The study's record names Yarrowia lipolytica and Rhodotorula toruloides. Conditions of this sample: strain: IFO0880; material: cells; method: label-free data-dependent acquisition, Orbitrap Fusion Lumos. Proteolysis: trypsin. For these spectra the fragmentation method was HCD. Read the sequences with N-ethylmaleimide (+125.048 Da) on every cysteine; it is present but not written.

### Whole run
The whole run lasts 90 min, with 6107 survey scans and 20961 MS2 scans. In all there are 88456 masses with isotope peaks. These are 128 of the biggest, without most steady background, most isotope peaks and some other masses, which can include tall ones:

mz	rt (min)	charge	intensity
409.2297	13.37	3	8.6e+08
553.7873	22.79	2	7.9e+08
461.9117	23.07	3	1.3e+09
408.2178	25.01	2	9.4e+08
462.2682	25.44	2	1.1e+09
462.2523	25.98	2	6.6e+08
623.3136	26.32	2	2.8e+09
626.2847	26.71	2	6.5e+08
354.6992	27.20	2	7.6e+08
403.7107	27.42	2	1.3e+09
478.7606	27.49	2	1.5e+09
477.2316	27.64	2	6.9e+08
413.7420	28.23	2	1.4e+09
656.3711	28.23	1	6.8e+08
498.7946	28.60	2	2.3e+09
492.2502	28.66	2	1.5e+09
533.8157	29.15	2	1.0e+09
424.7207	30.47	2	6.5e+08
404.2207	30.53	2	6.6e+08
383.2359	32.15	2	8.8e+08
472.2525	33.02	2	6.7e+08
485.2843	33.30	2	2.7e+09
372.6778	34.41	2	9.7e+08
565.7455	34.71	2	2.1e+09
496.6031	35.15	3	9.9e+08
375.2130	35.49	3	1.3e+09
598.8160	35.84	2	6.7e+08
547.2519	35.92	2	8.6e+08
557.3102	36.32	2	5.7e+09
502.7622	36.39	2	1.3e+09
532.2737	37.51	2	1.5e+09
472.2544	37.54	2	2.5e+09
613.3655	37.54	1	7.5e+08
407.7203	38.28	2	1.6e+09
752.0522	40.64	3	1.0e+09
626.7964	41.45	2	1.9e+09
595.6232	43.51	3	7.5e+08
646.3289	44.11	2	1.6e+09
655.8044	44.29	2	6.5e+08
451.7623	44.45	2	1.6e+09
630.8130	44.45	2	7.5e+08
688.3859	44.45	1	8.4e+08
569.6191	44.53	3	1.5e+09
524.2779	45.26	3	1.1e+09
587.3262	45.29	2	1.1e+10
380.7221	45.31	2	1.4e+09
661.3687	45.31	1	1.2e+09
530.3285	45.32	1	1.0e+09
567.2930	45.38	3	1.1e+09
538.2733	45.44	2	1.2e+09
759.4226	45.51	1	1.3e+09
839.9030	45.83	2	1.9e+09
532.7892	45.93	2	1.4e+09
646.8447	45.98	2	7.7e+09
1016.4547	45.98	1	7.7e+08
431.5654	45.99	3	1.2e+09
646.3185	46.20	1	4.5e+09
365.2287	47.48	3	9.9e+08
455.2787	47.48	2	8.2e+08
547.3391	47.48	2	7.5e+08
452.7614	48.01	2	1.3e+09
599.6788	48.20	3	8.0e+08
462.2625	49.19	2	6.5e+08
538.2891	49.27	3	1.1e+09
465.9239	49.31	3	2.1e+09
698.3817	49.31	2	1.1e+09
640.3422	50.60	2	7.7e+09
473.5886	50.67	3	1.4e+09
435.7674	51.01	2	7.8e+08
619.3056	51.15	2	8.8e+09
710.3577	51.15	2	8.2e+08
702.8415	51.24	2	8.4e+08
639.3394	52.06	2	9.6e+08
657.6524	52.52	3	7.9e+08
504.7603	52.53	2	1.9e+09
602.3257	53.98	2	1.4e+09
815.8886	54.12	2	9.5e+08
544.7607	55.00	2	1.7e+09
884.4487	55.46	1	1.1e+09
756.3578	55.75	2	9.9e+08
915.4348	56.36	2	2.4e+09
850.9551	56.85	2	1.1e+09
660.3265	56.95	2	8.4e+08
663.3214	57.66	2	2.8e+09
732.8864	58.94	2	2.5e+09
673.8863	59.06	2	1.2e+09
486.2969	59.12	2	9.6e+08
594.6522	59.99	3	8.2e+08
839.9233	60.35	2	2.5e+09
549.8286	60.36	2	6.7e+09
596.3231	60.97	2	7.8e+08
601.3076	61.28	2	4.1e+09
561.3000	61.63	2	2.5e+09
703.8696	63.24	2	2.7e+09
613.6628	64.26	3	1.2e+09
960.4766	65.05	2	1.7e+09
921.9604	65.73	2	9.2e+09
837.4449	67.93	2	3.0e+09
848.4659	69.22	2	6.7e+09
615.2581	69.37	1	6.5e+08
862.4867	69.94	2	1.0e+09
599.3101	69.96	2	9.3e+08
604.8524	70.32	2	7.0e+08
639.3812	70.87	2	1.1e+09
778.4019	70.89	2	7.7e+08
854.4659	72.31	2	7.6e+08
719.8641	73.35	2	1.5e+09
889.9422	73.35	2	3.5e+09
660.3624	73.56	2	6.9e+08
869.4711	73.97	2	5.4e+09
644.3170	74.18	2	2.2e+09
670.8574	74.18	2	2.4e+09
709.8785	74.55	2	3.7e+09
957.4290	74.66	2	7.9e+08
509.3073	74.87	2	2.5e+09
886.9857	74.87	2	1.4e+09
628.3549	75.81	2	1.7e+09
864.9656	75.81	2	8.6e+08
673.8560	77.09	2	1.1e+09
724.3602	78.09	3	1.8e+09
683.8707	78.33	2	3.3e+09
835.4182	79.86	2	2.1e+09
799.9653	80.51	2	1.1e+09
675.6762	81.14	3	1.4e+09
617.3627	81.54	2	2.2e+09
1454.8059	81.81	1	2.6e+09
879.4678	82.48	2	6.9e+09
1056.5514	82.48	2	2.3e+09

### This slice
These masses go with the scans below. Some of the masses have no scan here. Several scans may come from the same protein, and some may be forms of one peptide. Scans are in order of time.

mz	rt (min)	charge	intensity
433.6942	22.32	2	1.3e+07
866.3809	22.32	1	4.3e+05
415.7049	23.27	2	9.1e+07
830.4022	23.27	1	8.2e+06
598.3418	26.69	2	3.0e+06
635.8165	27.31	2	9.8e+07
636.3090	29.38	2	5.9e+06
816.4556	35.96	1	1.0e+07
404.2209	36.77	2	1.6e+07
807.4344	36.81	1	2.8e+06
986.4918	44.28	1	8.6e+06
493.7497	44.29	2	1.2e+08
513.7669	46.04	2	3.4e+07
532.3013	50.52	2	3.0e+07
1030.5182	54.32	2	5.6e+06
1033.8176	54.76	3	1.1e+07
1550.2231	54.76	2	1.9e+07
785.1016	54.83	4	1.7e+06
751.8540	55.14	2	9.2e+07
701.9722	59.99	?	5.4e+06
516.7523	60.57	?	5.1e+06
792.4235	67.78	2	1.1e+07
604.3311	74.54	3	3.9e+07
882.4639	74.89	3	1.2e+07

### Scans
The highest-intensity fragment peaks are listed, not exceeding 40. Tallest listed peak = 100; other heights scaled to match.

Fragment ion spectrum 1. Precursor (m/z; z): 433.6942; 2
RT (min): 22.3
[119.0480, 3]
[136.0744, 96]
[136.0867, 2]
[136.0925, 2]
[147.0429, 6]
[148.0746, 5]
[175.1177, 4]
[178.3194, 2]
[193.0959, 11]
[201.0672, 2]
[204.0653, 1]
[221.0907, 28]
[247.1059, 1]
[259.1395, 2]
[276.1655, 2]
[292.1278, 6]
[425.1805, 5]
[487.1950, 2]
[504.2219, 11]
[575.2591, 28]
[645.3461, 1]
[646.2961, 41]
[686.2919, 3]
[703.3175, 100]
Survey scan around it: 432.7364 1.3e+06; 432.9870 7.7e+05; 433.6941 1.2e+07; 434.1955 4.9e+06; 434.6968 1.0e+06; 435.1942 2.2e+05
Candidates:
  YGAACTR	99%
Assigned peaks: imm. Y = 136.0744; y1 = 175.1177; a2 = 193.0959; b2 = 221.0907; y2-NH3 = 259.1395; y2 = 276.1655; b3 = 292.1278; p-NH3^2 = 425.1805; y3-NH3 = 487.1950; y3 = 504.2219; y4 = 575.2591; y5 = 646.2961; y6-NH3 = 686.2919; y6 = 703.3175

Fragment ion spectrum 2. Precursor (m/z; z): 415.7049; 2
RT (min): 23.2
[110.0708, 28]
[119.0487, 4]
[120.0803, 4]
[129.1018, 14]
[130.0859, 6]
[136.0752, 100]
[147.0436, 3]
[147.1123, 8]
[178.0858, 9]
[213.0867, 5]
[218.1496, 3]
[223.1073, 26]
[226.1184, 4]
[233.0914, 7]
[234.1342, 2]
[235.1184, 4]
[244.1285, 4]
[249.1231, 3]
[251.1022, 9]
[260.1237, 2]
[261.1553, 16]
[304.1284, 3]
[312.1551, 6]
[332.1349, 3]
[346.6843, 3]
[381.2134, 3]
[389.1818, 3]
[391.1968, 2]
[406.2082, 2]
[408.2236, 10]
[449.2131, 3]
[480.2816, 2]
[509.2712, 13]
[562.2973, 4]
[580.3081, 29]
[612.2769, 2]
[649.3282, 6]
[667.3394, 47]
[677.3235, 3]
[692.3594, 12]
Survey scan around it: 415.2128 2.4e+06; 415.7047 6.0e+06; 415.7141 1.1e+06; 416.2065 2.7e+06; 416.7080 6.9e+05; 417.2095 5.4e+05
Candidates:
  YSATFNK	99%
Assigned peaks: imm. F = 120.0803; y1-H2O = 129.1018; y1-NH3 = 130.0859; imm. Y = 136.0752; y1 = 147.1123; a2 = 223.1073; b2-H2O = 233.0914; y2-NH3 = 244.1285; internal-TF = 249.1231; b2 = 251.1022; internal-SAT = 260.1237; y2 = 261.1553; b3-H2O = 304.1284; y3-NH3 = 391.1968; y3 = 408.2236; y4 = 509.2712; y5-H2O = 562.2973; y5 = 580.3081; y6-H2O = 649.3282; y6 = 667.3394

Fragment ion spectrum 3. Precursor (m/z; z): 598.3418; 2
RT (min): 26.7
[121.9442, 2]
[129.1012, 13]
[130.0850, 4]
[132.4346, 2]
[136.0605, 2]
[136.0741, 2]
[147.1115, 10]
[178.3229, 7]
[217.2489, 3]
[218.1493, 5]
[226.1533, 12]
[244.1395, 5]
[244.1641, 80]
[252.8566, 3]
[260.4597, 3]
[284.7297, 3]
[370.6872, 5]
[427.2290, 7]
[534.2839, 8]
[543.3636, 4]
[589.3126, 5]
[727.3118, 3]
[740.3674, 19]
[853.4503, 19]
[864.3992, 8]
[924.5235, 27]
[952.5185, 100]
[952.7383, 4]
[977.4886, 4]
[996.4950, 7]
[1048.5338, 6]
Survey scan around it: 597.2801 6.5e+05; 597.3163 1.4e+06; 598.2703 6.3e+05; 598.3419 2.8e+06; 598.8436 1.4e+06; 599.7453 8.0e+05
Candidates:
  RPTAGQELVPK	75%
  something else	25%
Assigned peaks: y1-H2O = 129.1012; y1-NH3 = 130.0850; y1 = 147.1115; y2-H2O = 226.1533; y2 = 244.1641; b7^2 = 370.6872; b8^2 = 427.2290; b7 = 740.3674; b8 = 853.4503; a9 = 924.5235; b9 = 952.5185

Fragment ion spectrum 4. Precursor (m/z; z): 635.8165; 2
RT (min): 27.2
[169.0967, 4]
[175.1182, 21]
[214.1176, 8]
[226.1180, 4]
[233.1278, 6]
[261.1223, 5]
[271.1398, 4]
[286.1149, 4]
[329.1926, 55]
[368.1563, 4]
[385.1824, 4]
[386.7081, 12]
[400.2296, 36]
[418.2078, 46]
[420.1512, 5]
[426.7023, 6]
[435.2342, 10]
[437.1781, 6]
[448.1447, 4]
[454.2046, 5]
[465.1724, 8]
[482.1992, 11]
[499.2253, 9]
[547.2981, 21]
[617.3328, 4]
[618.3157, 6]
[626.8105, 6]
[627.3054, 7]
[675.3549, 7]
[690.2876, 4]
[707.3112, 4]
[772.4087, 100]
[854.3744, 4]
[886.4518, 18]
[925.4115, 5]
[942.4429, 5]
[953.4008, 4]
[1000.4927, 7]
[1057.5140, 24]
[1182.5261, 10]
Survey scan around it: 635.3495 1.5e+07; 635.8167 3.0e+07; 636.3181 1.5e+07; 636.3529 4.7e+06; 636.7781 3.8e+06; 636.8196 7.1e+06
Candidates:
  VNGNNPQFAPGR	99%
Assigned peaks: internal-AP = 169.0967; y1 = 175.1182; b2 = 214.1176; internal-PQ = 226.1180; b3 = 271.1398; internal-NGN = 286.1149; y3 = 329.1926; b4-NH3 = 368.1563; b4 = 385.1824; y7^2 = 386.7081; y4 = 400.2296; internal-NNPQ = 454.2046; b5-NH3 = 482.1992; b5 = 499.2253; y5 = 547.2981; p-H2O^2 = 626.8105; p-NH3^2 = 627.3054; y6 = 675.3549; b7-NH3 = 707.3112; y7 = 772.4087; b8-NH3 = 854.3744; y8 = 886.4518; b9-NH3 = 925.4115; b9 = 942.4429; y9 = 1000.4927; y10 = 1057.5140

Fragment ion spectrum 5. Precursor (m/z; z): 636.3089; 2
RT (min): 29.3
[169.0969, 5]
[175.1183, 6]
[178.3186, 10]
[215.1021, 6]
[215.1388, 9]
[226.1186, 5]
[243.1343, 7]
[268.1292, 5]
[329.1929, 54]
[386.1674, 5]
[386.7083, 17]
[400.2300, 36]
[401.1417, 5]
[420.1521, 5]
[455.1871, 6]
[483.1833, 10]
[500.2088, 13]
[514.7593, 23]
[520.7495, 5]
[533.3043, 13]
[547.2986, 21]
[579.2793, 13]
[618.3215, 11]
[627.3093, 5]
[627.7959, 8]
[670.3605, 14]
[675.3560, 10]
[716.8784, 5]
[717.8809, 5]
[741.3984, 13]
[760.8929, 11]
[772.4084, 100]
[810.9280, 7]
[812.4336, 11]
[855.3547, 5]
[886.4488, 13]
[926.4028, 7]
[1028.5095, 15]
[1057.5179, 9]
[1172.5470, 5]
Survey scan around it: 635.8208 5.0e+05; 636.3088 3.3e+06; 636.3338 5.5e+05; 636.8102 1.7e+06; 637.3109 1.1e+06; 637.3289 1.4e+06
Against scan 4, this peptide measures about 0.98 Da heavier. The peaks in common include that scan's y3, y4, y5, y6, y7, y7^2, y8 and y10. Moved by the same mass: that scan's b2 to 215.1021, b4 to 386.1674, b5 to 500.2088.
Candidates:
  VN(deam)GNNPQFAPGR	99%
Assigned peaks: internal-AP = 169.0969; y1 = 175.1183; b2 = 215.1021; internal-PQ = 226.1186; y3 = 329.1929; b4 = 386.1674; y7^2 = 386.7083; y4 = 400.2300; internal-N(deam)GNN = 401.1417; b5-NH3 = 483.1833; b5 = 500.2088; y10-NH3^2 = 520.7495; y5 = 547.2986; p-H2O^2 = 627.3093; p-NH3^2 = 627.7959; y6 = 675.3560; y7 = 772.4084; b8-NH3 = 855.3547; y8 = 886.4488; b9-NH3 = 926.4028; y10 = 1057.5179; y11 = 1172.5470

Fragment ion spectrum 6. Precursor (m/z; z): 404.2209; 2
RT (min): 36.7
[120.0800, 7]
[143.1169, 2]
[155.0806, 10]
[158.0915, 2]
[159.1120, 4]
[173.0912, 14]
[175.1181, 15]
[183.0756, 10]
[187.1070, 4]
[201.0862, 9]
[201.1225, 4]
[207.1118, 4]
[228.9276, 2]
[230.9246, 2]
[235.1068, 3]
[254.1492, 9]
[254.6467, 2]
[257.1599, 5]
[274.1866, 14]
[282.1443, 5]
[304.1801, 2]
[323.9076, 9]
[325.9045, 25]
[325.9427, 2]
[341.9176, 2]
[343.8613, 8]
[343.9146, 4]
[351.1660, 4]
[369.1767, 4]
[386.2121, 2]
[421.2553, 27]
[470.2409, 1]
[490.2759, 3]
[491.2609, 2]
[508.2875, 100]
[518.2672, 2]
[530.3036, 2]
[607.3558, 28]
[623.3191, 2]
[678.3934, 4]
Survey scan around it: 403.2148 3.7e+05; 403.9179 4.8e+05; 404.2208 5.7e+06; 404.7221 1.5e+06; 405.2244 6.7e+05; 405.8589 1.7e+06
Candidates:
  EAVSFVR	99%
Assigned peaks: imm. F = 120.0800; y1-NH3 = 158.0915; internal-VS-CO = 159.1120; a2 = 173.0912; y1 = 175.1181; b2-H2O = 183.0756; internal-VS = 187.1070; b2 = 201.0862; internal-SF-CO = 207.1118; internal-SF = 235.1068; y4^2 = 254.6467; y2-NH3 = 257.1599; y2 = 274.1866; b3-H2O = 282.1443; y5^2 = 304.1801; b4-H2O = 369.1767; y3 = 421.2553; y4-H2O = 490.2759; y4-NH3 = 491.2609; y4 = 508.2875; y5 = 607.3558; y6 = 678.3934

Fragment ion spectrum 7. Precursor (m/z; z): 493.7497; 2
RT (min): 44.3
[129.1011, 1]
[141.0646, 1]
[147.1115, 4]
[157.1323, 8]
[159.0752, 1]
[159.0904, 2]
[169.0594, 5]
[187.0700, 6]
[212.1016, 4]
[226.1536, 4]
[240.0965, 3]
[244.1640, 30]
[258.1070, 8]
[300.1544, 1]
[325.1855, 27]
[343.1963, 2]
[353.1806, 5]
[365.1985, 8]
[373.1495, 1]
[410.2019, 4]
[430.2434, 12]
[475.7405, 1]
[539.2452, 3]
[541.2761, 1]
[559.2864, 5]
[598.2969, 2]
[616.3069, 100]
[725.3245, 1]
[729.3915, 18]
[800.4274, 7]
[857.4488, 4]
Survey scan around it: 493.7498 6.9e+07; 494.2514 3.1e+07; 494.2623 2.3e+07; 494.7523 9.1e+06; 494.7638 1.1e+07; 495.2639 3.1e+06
Candidates:
  EGAIGEWPK	99%
Assigned peaks: y1-H2O = 129.1011; y1 = 147.1115; a2 = 159.0752; imm. W = 159.0904; b2-H2O = 169.0594; b2 = 187.0700; y2-H2O = 226.1536; b3-H2O = 240.0965; y2 = 244.1640; b3 = 258.1070; internal-IGE = 300.1544; b4-H2O = 353.1806; y6^2 = 365.1985; internal-GEW = 373.1495; b5-H2O = 410.2019; y3 = 430.2434; b6-H2O = 539.2452; y4-H2O = 541.2761; y4 = 559.2864; y5-H2O = 598.2969; y5 = 616.3069; b7-H2O = 725.3245; y6 = 729.3915; y7 = 800.4274; y8 = 857.4488

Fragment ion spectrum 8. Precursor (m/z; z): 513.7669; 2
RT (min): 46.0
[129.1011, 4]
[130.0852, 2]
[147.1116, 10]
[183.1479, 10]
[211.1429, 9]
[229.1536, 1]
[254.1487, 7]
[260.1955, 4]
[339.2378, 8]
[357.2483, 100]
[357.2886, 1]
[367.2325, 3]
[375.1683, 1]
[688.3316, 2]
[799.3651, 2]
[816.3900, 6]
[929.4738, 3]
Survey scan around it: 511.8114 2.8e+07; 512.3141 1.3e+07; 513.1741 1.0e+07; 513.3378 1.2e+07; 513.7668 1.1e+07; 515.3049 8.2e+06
Candidates:
  PLQEALCK	99%
Assigned peaks: y1-H2O = 129.1011; y1-NH3 = 130.0852; y1 = 147.1116; a2 = 183.1479; b2 = 211.1429; y2 = 375.1683; y5 = 688.3316; y6-NH3 = 799.3651; y6 = 816.3900; y7 = 929.4738

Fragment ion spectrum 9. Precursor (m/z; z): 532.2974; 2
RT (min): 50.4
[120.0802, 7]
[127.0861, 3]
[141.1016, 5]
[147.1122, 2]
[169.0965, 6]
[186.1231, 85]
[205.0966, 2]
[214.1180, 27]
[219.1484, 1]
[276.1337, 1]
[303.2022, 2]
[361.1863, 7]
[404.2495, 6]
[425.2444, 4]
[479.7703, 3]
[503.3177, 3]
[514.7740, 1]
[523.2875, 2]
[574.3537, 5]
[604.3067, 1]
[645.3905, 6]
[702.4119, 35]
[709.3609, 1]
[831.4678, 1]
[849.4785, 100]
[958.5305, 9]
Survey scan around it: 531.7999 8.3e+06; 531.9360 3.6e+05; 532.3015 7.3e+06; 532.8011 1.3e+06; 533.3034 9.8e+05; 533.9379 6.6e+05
Candidates:
  NVFGAAVTGVK selected as M+1	90%
Assigned peaks: imm. F = 120.0802; y1 = 147.1122; a2 = 186.1231; internal-FG = 205.0966; b2 = 214.1180; internal-FGA = 276.1337; y3 = 303.2022; b3 = 361.1863; y4 = 404.2495; y9^2 = 425.2444; y5 = 503.3177; p-NH3^2 = 523.2875; y6 = 574.3537; y7 = 645.3905; y8 = 702.4119; y9-H2O = 831.4678; y9 = 849.4785

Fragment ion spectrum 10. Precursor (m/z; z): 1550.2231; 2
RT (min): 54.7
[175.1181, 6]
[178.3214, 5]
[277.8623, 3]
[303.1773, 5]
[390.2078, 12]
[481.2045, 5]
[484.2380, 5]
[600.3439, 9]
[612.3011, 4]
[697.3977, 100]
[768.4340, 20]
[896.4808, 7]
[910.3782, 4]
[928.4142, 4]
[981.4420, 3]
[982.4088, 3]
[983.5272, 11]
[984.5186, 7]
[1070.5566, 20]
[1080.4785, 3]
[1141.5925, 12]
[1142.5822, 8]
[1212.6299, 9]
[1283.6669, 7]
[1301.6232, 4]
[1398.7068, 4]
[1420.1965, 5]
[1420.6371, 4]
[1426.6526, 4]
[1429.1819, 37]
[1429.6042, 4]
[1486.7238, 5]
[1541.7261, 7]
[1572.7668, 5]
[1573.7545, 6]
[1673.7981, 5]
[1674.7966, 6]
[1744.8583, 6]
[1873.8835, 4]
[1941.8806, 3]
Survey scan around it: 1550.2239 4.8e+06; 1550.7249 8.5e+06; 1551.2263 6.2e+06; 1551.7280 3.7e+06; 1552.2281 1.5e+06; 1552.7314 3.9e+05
Candidates:
  ENPSALDNSAVEQATSSDAAASSQAPPLSQR	99%
Assigned peaks: y1 = 175.1181; y2 = 303.1773; y3 = 390.2078; b5-H2O = 481.2045; internal-PSALD = 484.2380; y5 = 600.3439; b6 = 612.3011; y6 = 697.3977; y7 = 768.4340; y8 = 896.4808; b9-H2O = 910.3782; b10-NH3 = 982.4088; y9 = 983.5272; y10 = 1070.5566; b11-H2O = 1080.4785; y11 = 1141.5925; y12 = 1212.6299; y13 = 1283.6669; y14 = 1398.7068; b14 = 1426.6526; p-NH3^2 = 1541.7261; y16 = 1572.7668; y17 = 1673.7981; y17+i = 1674.7966; y18 = 1744.8583

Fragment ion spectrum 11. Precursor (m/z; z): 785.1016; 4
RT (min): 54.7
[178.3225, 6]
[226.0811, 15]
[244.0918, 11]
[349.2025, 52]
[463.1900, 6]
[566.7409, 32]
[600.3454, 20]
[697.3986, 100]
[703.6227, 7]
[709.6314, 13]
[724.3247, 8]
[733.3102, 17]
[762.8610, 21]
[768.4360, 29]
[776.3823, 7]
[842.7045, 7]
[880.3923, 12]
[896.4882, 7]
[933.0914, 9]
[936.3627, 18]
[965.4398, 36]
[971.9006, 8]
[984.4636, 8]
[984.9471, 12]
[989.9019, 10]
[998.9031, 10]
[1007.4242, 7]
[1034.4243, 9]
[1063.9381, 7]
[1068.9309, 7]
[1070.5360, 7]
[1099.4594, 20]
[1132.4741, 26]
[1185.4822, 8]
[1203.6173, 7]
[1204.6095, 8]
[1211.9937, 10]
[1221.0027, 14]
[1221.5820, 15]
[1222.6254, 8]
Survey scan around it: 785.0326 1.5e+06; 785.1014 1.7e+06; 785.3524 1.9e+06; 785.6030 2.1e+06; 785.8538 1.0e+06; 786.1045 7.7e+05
Candidates:
  ENPSALDNSAVEQATSSDAAASSQAPPLSQR with a calcium ion in place of two protons (+37.947 Da); the site is not settled	40%
  something else	60%
Assigned peaks: b2-H2O = 226.0811; b2 = 244.0918; y6^2 = 349.2025; y5 = 600.3454; y6 = 697.3986; y7 = 768.4360; y8 = 896.4882

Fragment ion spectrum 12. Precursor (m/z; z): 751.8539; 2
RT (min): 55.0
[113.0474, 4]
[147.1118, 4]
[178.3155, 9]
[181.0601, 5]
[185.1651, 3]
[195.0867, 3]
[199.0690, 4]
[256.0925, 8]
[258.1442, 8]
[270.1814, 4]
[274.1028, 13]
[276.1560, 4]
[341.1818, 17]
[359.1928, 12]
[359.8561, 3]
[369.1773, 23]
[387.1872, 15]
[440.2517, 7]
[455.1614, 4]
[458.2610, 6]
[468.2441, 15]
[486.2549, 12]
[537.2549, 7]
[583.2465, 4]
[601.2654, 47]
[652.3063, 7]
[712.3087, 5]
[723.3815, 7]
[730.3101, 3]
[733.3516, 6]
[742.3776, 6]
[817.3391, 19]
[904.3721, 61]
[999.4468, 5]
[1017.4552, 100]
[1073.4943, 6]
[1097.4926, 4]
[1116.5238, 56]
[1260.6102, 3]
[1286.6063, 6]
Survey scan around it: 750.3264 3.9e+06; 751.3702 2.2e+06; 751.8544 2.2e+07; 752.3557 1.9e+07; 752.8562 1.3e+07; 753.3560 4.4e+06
Candidates:
  ESGLVLSSEPCEK	99%
Assigned peaks: y1 = 147.1118; b2-H2O = 199.0690; b3-H2O = 256.0925; y2-H2O = 258.1442; internal-GLV = 270.1814; b3 = 274.1028; y2 = 276.1560; a4 = 359.1928; b4-H2O = 369.1773; b4 = 387.1872; internal-EPC = 455.1614; a5 = 458.2610; b5-H2O = 468.2441; b5 = 486.2549; y4 = 601.2654; y5 = 730.3101; y6 = 817.3391; y7 = 904.3721; y8-H2O = 999.4468; y8 = 1017.4552; y9 = 1116.5238

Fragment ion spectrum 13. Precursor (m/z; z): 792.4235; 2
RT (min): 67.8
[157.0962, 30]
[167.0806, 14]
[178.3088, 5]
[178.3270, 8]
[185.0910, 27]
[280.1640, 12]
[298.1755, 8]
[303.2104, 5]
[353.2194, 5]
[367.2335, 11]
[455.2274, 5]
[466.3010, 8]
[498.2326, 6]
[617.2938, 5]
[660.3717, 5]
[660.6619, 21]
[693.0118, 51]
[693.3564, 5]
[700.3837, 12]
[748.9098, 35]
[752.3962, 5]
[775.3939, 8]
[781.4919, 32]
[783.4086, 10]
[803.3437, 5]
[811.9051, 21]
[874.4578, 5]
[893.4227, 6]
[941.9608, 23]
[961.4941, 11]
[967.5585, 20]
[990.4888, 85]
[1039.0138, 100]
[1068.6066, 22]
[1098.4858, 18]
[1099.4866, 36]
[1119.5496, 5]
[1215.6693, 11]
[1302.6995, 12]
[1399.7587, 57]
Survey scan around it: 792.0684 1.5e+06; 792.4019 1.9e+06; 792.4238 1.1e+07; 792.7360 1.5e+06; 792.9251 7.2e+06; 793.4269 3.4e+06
Candidates:
  SPPSFTGEPSPLVLR	99%
Assigned peaks: a2 = 157.0962; b2-H2O = 167.0806; b2 = 185.0910; internal-SPL-H2O = 280.1640; internal-SPL = 298.1755; b5-H2O = 498.2326; b6 = 617.2938; y13^2 = 700.3837; y14^2 = 748.9098; y7 = 781.4919; y9 = 967.5585; y10 = 1068.6066; y11 = 1215.6693; y12 = 1302.6995; y13 = 1399.7587

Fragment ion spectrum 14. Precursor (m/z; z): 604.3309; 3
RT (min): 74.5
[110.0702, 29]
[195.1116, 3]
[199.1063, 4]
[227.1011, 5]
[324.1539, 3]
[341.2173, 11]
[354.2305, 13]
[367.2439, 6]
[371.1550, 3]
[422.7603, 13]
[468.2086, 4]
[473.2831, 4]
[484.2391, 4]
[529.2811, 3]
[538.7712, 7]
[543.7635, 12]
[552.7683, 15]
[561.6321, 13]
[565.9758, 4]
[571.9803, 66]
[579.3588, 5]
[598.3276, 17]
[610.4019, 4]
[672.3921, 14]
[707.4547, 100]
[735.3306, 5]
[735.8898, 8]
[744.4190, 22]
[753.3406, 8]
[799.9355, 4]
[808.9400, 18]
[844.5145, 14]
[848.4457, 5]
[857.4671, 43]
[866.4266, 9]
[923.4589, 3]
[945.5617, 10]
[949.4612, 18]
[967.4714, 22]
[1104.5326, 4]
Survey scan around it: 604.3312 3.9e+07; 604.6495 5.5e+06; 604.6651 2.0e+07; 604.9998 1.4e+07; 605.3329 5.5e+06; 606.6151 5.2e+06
Candidates: no reliable match

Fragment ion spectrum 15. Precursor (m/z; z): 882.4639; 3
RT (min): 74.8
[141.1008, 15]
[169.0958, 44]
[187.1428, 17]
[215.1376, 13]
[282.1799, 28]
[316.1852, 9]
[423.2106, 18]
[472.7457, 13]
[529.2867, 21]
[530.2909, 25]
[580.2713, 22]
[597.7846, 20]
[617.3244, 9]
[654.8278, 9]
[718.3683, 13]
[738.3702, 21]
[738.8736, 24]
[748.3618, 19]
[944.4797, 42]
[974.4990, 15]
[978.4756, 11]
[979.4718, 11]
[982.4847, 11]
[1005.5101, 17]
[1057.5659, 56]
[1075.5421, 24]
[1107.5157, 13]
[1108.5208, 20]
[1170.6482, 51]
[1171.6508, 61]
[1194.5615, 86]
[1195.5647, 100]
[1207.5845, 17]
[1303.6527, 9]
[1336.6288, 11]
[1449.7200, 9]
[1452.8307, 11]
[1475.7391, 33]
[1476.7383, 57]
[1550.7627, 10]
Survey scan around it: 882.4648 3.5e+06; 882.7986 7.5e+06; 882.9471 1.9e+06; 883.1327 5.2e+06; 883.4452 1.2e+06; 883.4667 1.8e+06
Candidates:
  IEHAEPAPVLIPALPDTYTSPAQSK	90%
Assigned peaks: internal-PA-CO = 141.1008; internal-PA = 169.0958; a2 = 215.1376; internal-IPA = 282.1799; b8^2 = 423.2106; b9^2 = 472.7457; b10^2 = 529.2867; y5 = 530.2909; b5 = 580.2713; y11^2 = 597.7846; y6 = 617.3244; y7 = 718.3683; y14^2 = 738.3702; y14^2+i = 738.8736; b7 = 748.3618; b9 = 944.4797; y9 = 982.4847; b10 = 1057.5659; b11 = 1170.6482; b11+i = 1171.6508; y11 = 1194.5615; y11+i = 1195.5647; y14 = 1475.7391; y14+i = 1476.7383

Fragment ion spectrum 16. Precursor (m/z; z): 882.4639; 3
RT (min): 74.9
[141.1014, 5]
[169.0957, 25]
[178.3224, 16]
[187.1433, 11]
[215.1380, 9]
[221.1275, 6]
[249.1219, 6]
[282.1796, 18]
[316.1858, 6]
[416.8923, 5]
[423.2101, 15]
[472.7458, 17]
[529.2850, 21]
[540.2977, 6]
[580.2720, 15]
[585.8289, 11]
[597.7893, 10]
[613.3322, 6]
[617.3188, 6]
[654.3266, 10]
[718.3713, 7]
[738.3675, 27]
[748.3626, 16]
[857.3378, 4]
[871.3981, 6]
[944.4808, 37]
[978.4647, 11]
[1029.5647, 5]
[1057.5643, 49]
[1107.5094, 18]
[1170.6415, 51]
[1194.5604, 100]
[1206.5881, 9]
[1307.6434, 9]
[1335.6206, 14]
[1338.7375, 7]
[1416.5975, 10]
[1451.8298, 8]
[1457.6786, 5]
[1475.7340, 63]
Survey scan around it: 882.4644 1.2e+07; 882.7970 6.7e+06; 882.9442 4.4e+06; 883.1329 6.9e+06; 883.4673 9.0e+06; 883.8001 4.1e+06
Same precursor as scan 15 and at about the same time. Recurring here: that scan's b10^2, b11, y6, y7, y11, y11^2, y14 and y14^2.
Candidates:
  IEHAEPAPVLIPALPDTYTSPAQSK	90%
Assigned peaks: internal-PA-CO = 141.1014; internal-PA = 169.0957; a2 = 215.1380; internal-IPA = 282.1796; b8^2 = 423.2101; b9^2 = 472.7458; b10^2 = 529.2850; b5 = 580.2720; b11^2 = 585.8289; y11^2 = 597.7893; y6 = 617.3188; y12^2 = 654.3266; y7 = 718.3713; y14^2 = 738.3675; b7 = 748.3626; b9 = 944.4808; a10 = 1029.5647; b10 = 1057.5643; b11 = 1170.6415; y11 = 1194.5604; y12 = 1307.6434; b13 = 1338.7375; b14 = 1451.8298; y14 = 1475.7340

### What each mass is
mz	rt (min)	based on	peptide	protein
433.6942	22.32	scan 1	YGAACTR	BY PROTMAP: gi|472582990|gb|EMS20652.1| nuclear polyadenylated RNA-binding protein Nab2 [Rhodosporidium toruloides NP11] gi|647396675|emb|CDR39114.1| RHTO0S04e01596g1_1 [Rhodosporidium toruloides] (A0A0K3CJE7)
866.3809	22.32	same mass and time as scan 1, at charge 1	YGAACTR	BY PROTMAP: gi|472582990|gb|EMS20652.1| nuclear polyadenylated RNA-binding protein Nab2 [Rhodosporidium toruloides NP11] gi|647396675|emb|CDR39114.1| RHTO0S04e01596g1_1 [Rhodosporidium toruloides] (A0A0K3CJE7)
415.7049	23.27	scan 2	YSATFNK	BY PROTMAP: gi|472582990|gb|EMS20652.1| nuclear polyadenylated RNA-binding protein Nab2 [Rhodosporidium toruloides NP11] gi|647396675|emb|CDR39114.1| RHTO0S04e01596g1_1 [Rhodosporidium toruloides] (A0A0K3CJE7)
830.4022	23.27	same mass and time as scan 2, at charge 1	YSATFNK	BY PROTMAP: gi|472582990|gb|EMS20652.1| nuclear polyadenylated RNA-binding protein Nab2 [Rhodosporidium toruloides NP11] gi|647396675|emb|CDR39114.1| RHTO0S04e01596g1_1 [Rhodosporidium toruloides] (A0A0K3CJE7)
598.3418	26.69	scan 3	RPTAGQELVPK (uncertain)	Myotubularin phosphatase domain-containing protein (A0A511KHN1), if the peptide is right
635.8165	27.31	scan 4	VNGNNPQFAPGR	BY PROTMAP: gi|472582990|gb|EMS20652.1| nuclear polyadenylated RNA-binding protein Nab2 [Rhodosporidium toruloides NP11] gi|647396675|emb|CDR39114.1| RHTO0S04e01596g1_1 [Rhodosporidium toruloides] (A0A0K3CJE7)
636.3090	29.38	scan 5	VN(deam)GNNPQFAPGR	BY PROTMAP: gi|472582990|gb|EMS20652.1| nuclear polyadenylated RNA-binding protein Nab2 [Rhodosporidium toruloides NP11] gi|647396675|emb|CDR39114.1| RHTO0S04e01596g1_1 [Rhodosporidium toruloides] (A0A0K3CJE7)
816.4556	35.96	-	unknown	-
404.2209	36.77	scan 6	EAVSFVR	Myotubularin phosphatase domain-containing protein (A0A511KHN1)
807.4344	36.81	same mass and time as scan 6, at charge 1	EAVSFVR	Myotubularin phosphatase domain-containing protein (A0A511KHN1)
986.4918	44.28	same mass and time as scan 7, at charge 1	EGAIGEWPK	BY PROTMAP: gi|472582990|gb|EMS20652.1| nuclear polyadenylated RNA-binding protein Nab2 [Rhodosporidium toruloides NP11] gi|647396675|emb|CDR39114.1| RHTO0S04e01596g1_1 [Rhodosporidium toruloides] (A0A0K3CJE7)
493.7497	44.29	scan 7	EGAIGEWPK	BY PROTMAP: gi|472582990|gb|EMS20652.1| nuclear polyadenylated RNA-binding protein Nab2 [Rhodosporidium toruloides NP11] gi|647396675|emb|CDR39114.1| RHTO0S04e01596g1_1 [Rhodosporidium toruloides] (A0A0K3CJE7)
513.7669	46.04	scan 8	PLQEALCK	BY PROTMAP: gi|472582990|gb|EMS20652.1| nuclear polyadenylated RNA-binding protein Nab2 [Rhodosporidium toruloides NP11] gi|647396675|emb|CDR39114.1| RHTO0S04e01596g1_1 [Rhodosporidium toruloides] (A0A0K3CJE7)
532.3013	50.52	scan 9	NVFGAAVTGVK selected as M+1	BY PROTMAP: gi|472582990|gb|EMS20652.1| nuclear polyadenylated RNA-binding protein Nab2 [Rhodosporidium toruloides NP11] gi|647396675|emb|CDR39114.1| RHTO0S04e01596g1_1 [Rhodosporidium toruloides] (A0A0K3CJE7)
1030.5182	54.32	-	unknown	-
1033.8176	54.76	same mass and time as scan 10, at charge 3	ENPSALDNSAVEQATSSDAAASSQAPPLSQR	AMP deaminase (A0A0K3CQE8)
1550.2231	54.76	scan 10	ENPSALDNSAVEQATSSDAAASSQAPPLSQR	AMP deaminase (A0A0K3CQE8)
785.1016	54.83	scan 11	ENPSALDNSAVEQATSSDAAASSQAPPLSQR + a calcium ion in place of two protons (+37.947 Da) (site open) (only a guess)	AMP deaminase (A0A0K3CQE8), if the peptide is right
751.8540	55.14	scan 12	ESGLVLSSEPCEK	BY PROTMAP: gi|472582990|gb|EMS20652.1| nuclear polyadenylated RNA-binding protein Nab2 [Rhodosporidium toruloides NP11] gi|647396675|emb|CDR39114.1| RHTO0S04e01596g1_1 [Rhodosporidium toruloides] (A0A0K3CJE7)
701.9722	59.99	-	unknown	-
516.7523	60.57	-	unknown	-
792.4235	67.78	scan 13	SPPSFTGEPSPLVLR	a variant or close relative of Myotubularin phosphatase domain-containing protein (A0A511KHN1)
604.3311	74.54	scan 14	unknown	-
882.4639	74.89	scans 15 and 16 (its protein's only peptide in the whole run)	IEHAEPAPVLIPALPDTYTSPAQSK	Uncharacterized protein (A0A0K3CM10) (rests on one peptide)

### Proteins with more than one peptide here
- Scans 1, 2, 4, 5, 7, 8, 9 and 12: 7 peptides of BY PROTMAP: gi|472582990|gb|EMS20652.1| nuclear polyadenylated RNA-binding protein Nab2 [Rhodosporidium toruloides NP11] gi|647396675|emb|CDR39114.1| RHTO0S04e01596g1_1 [Rhodosporidium toruloides] (FGENESH: predicted gene_9.295, A0A0K3CJE7). These scans cover residues 126-136, 172-183, 315-322, 344-356, 445-451, 471-477 and 495-503 of its 569 residues.
- Scans 6 and 13: 2 peptides of Myotubularin phosphatase domain-containing protein (Rt10032_c09g3899, A0A511KHN1) or of its close relatives. Scan 3 may belong here too.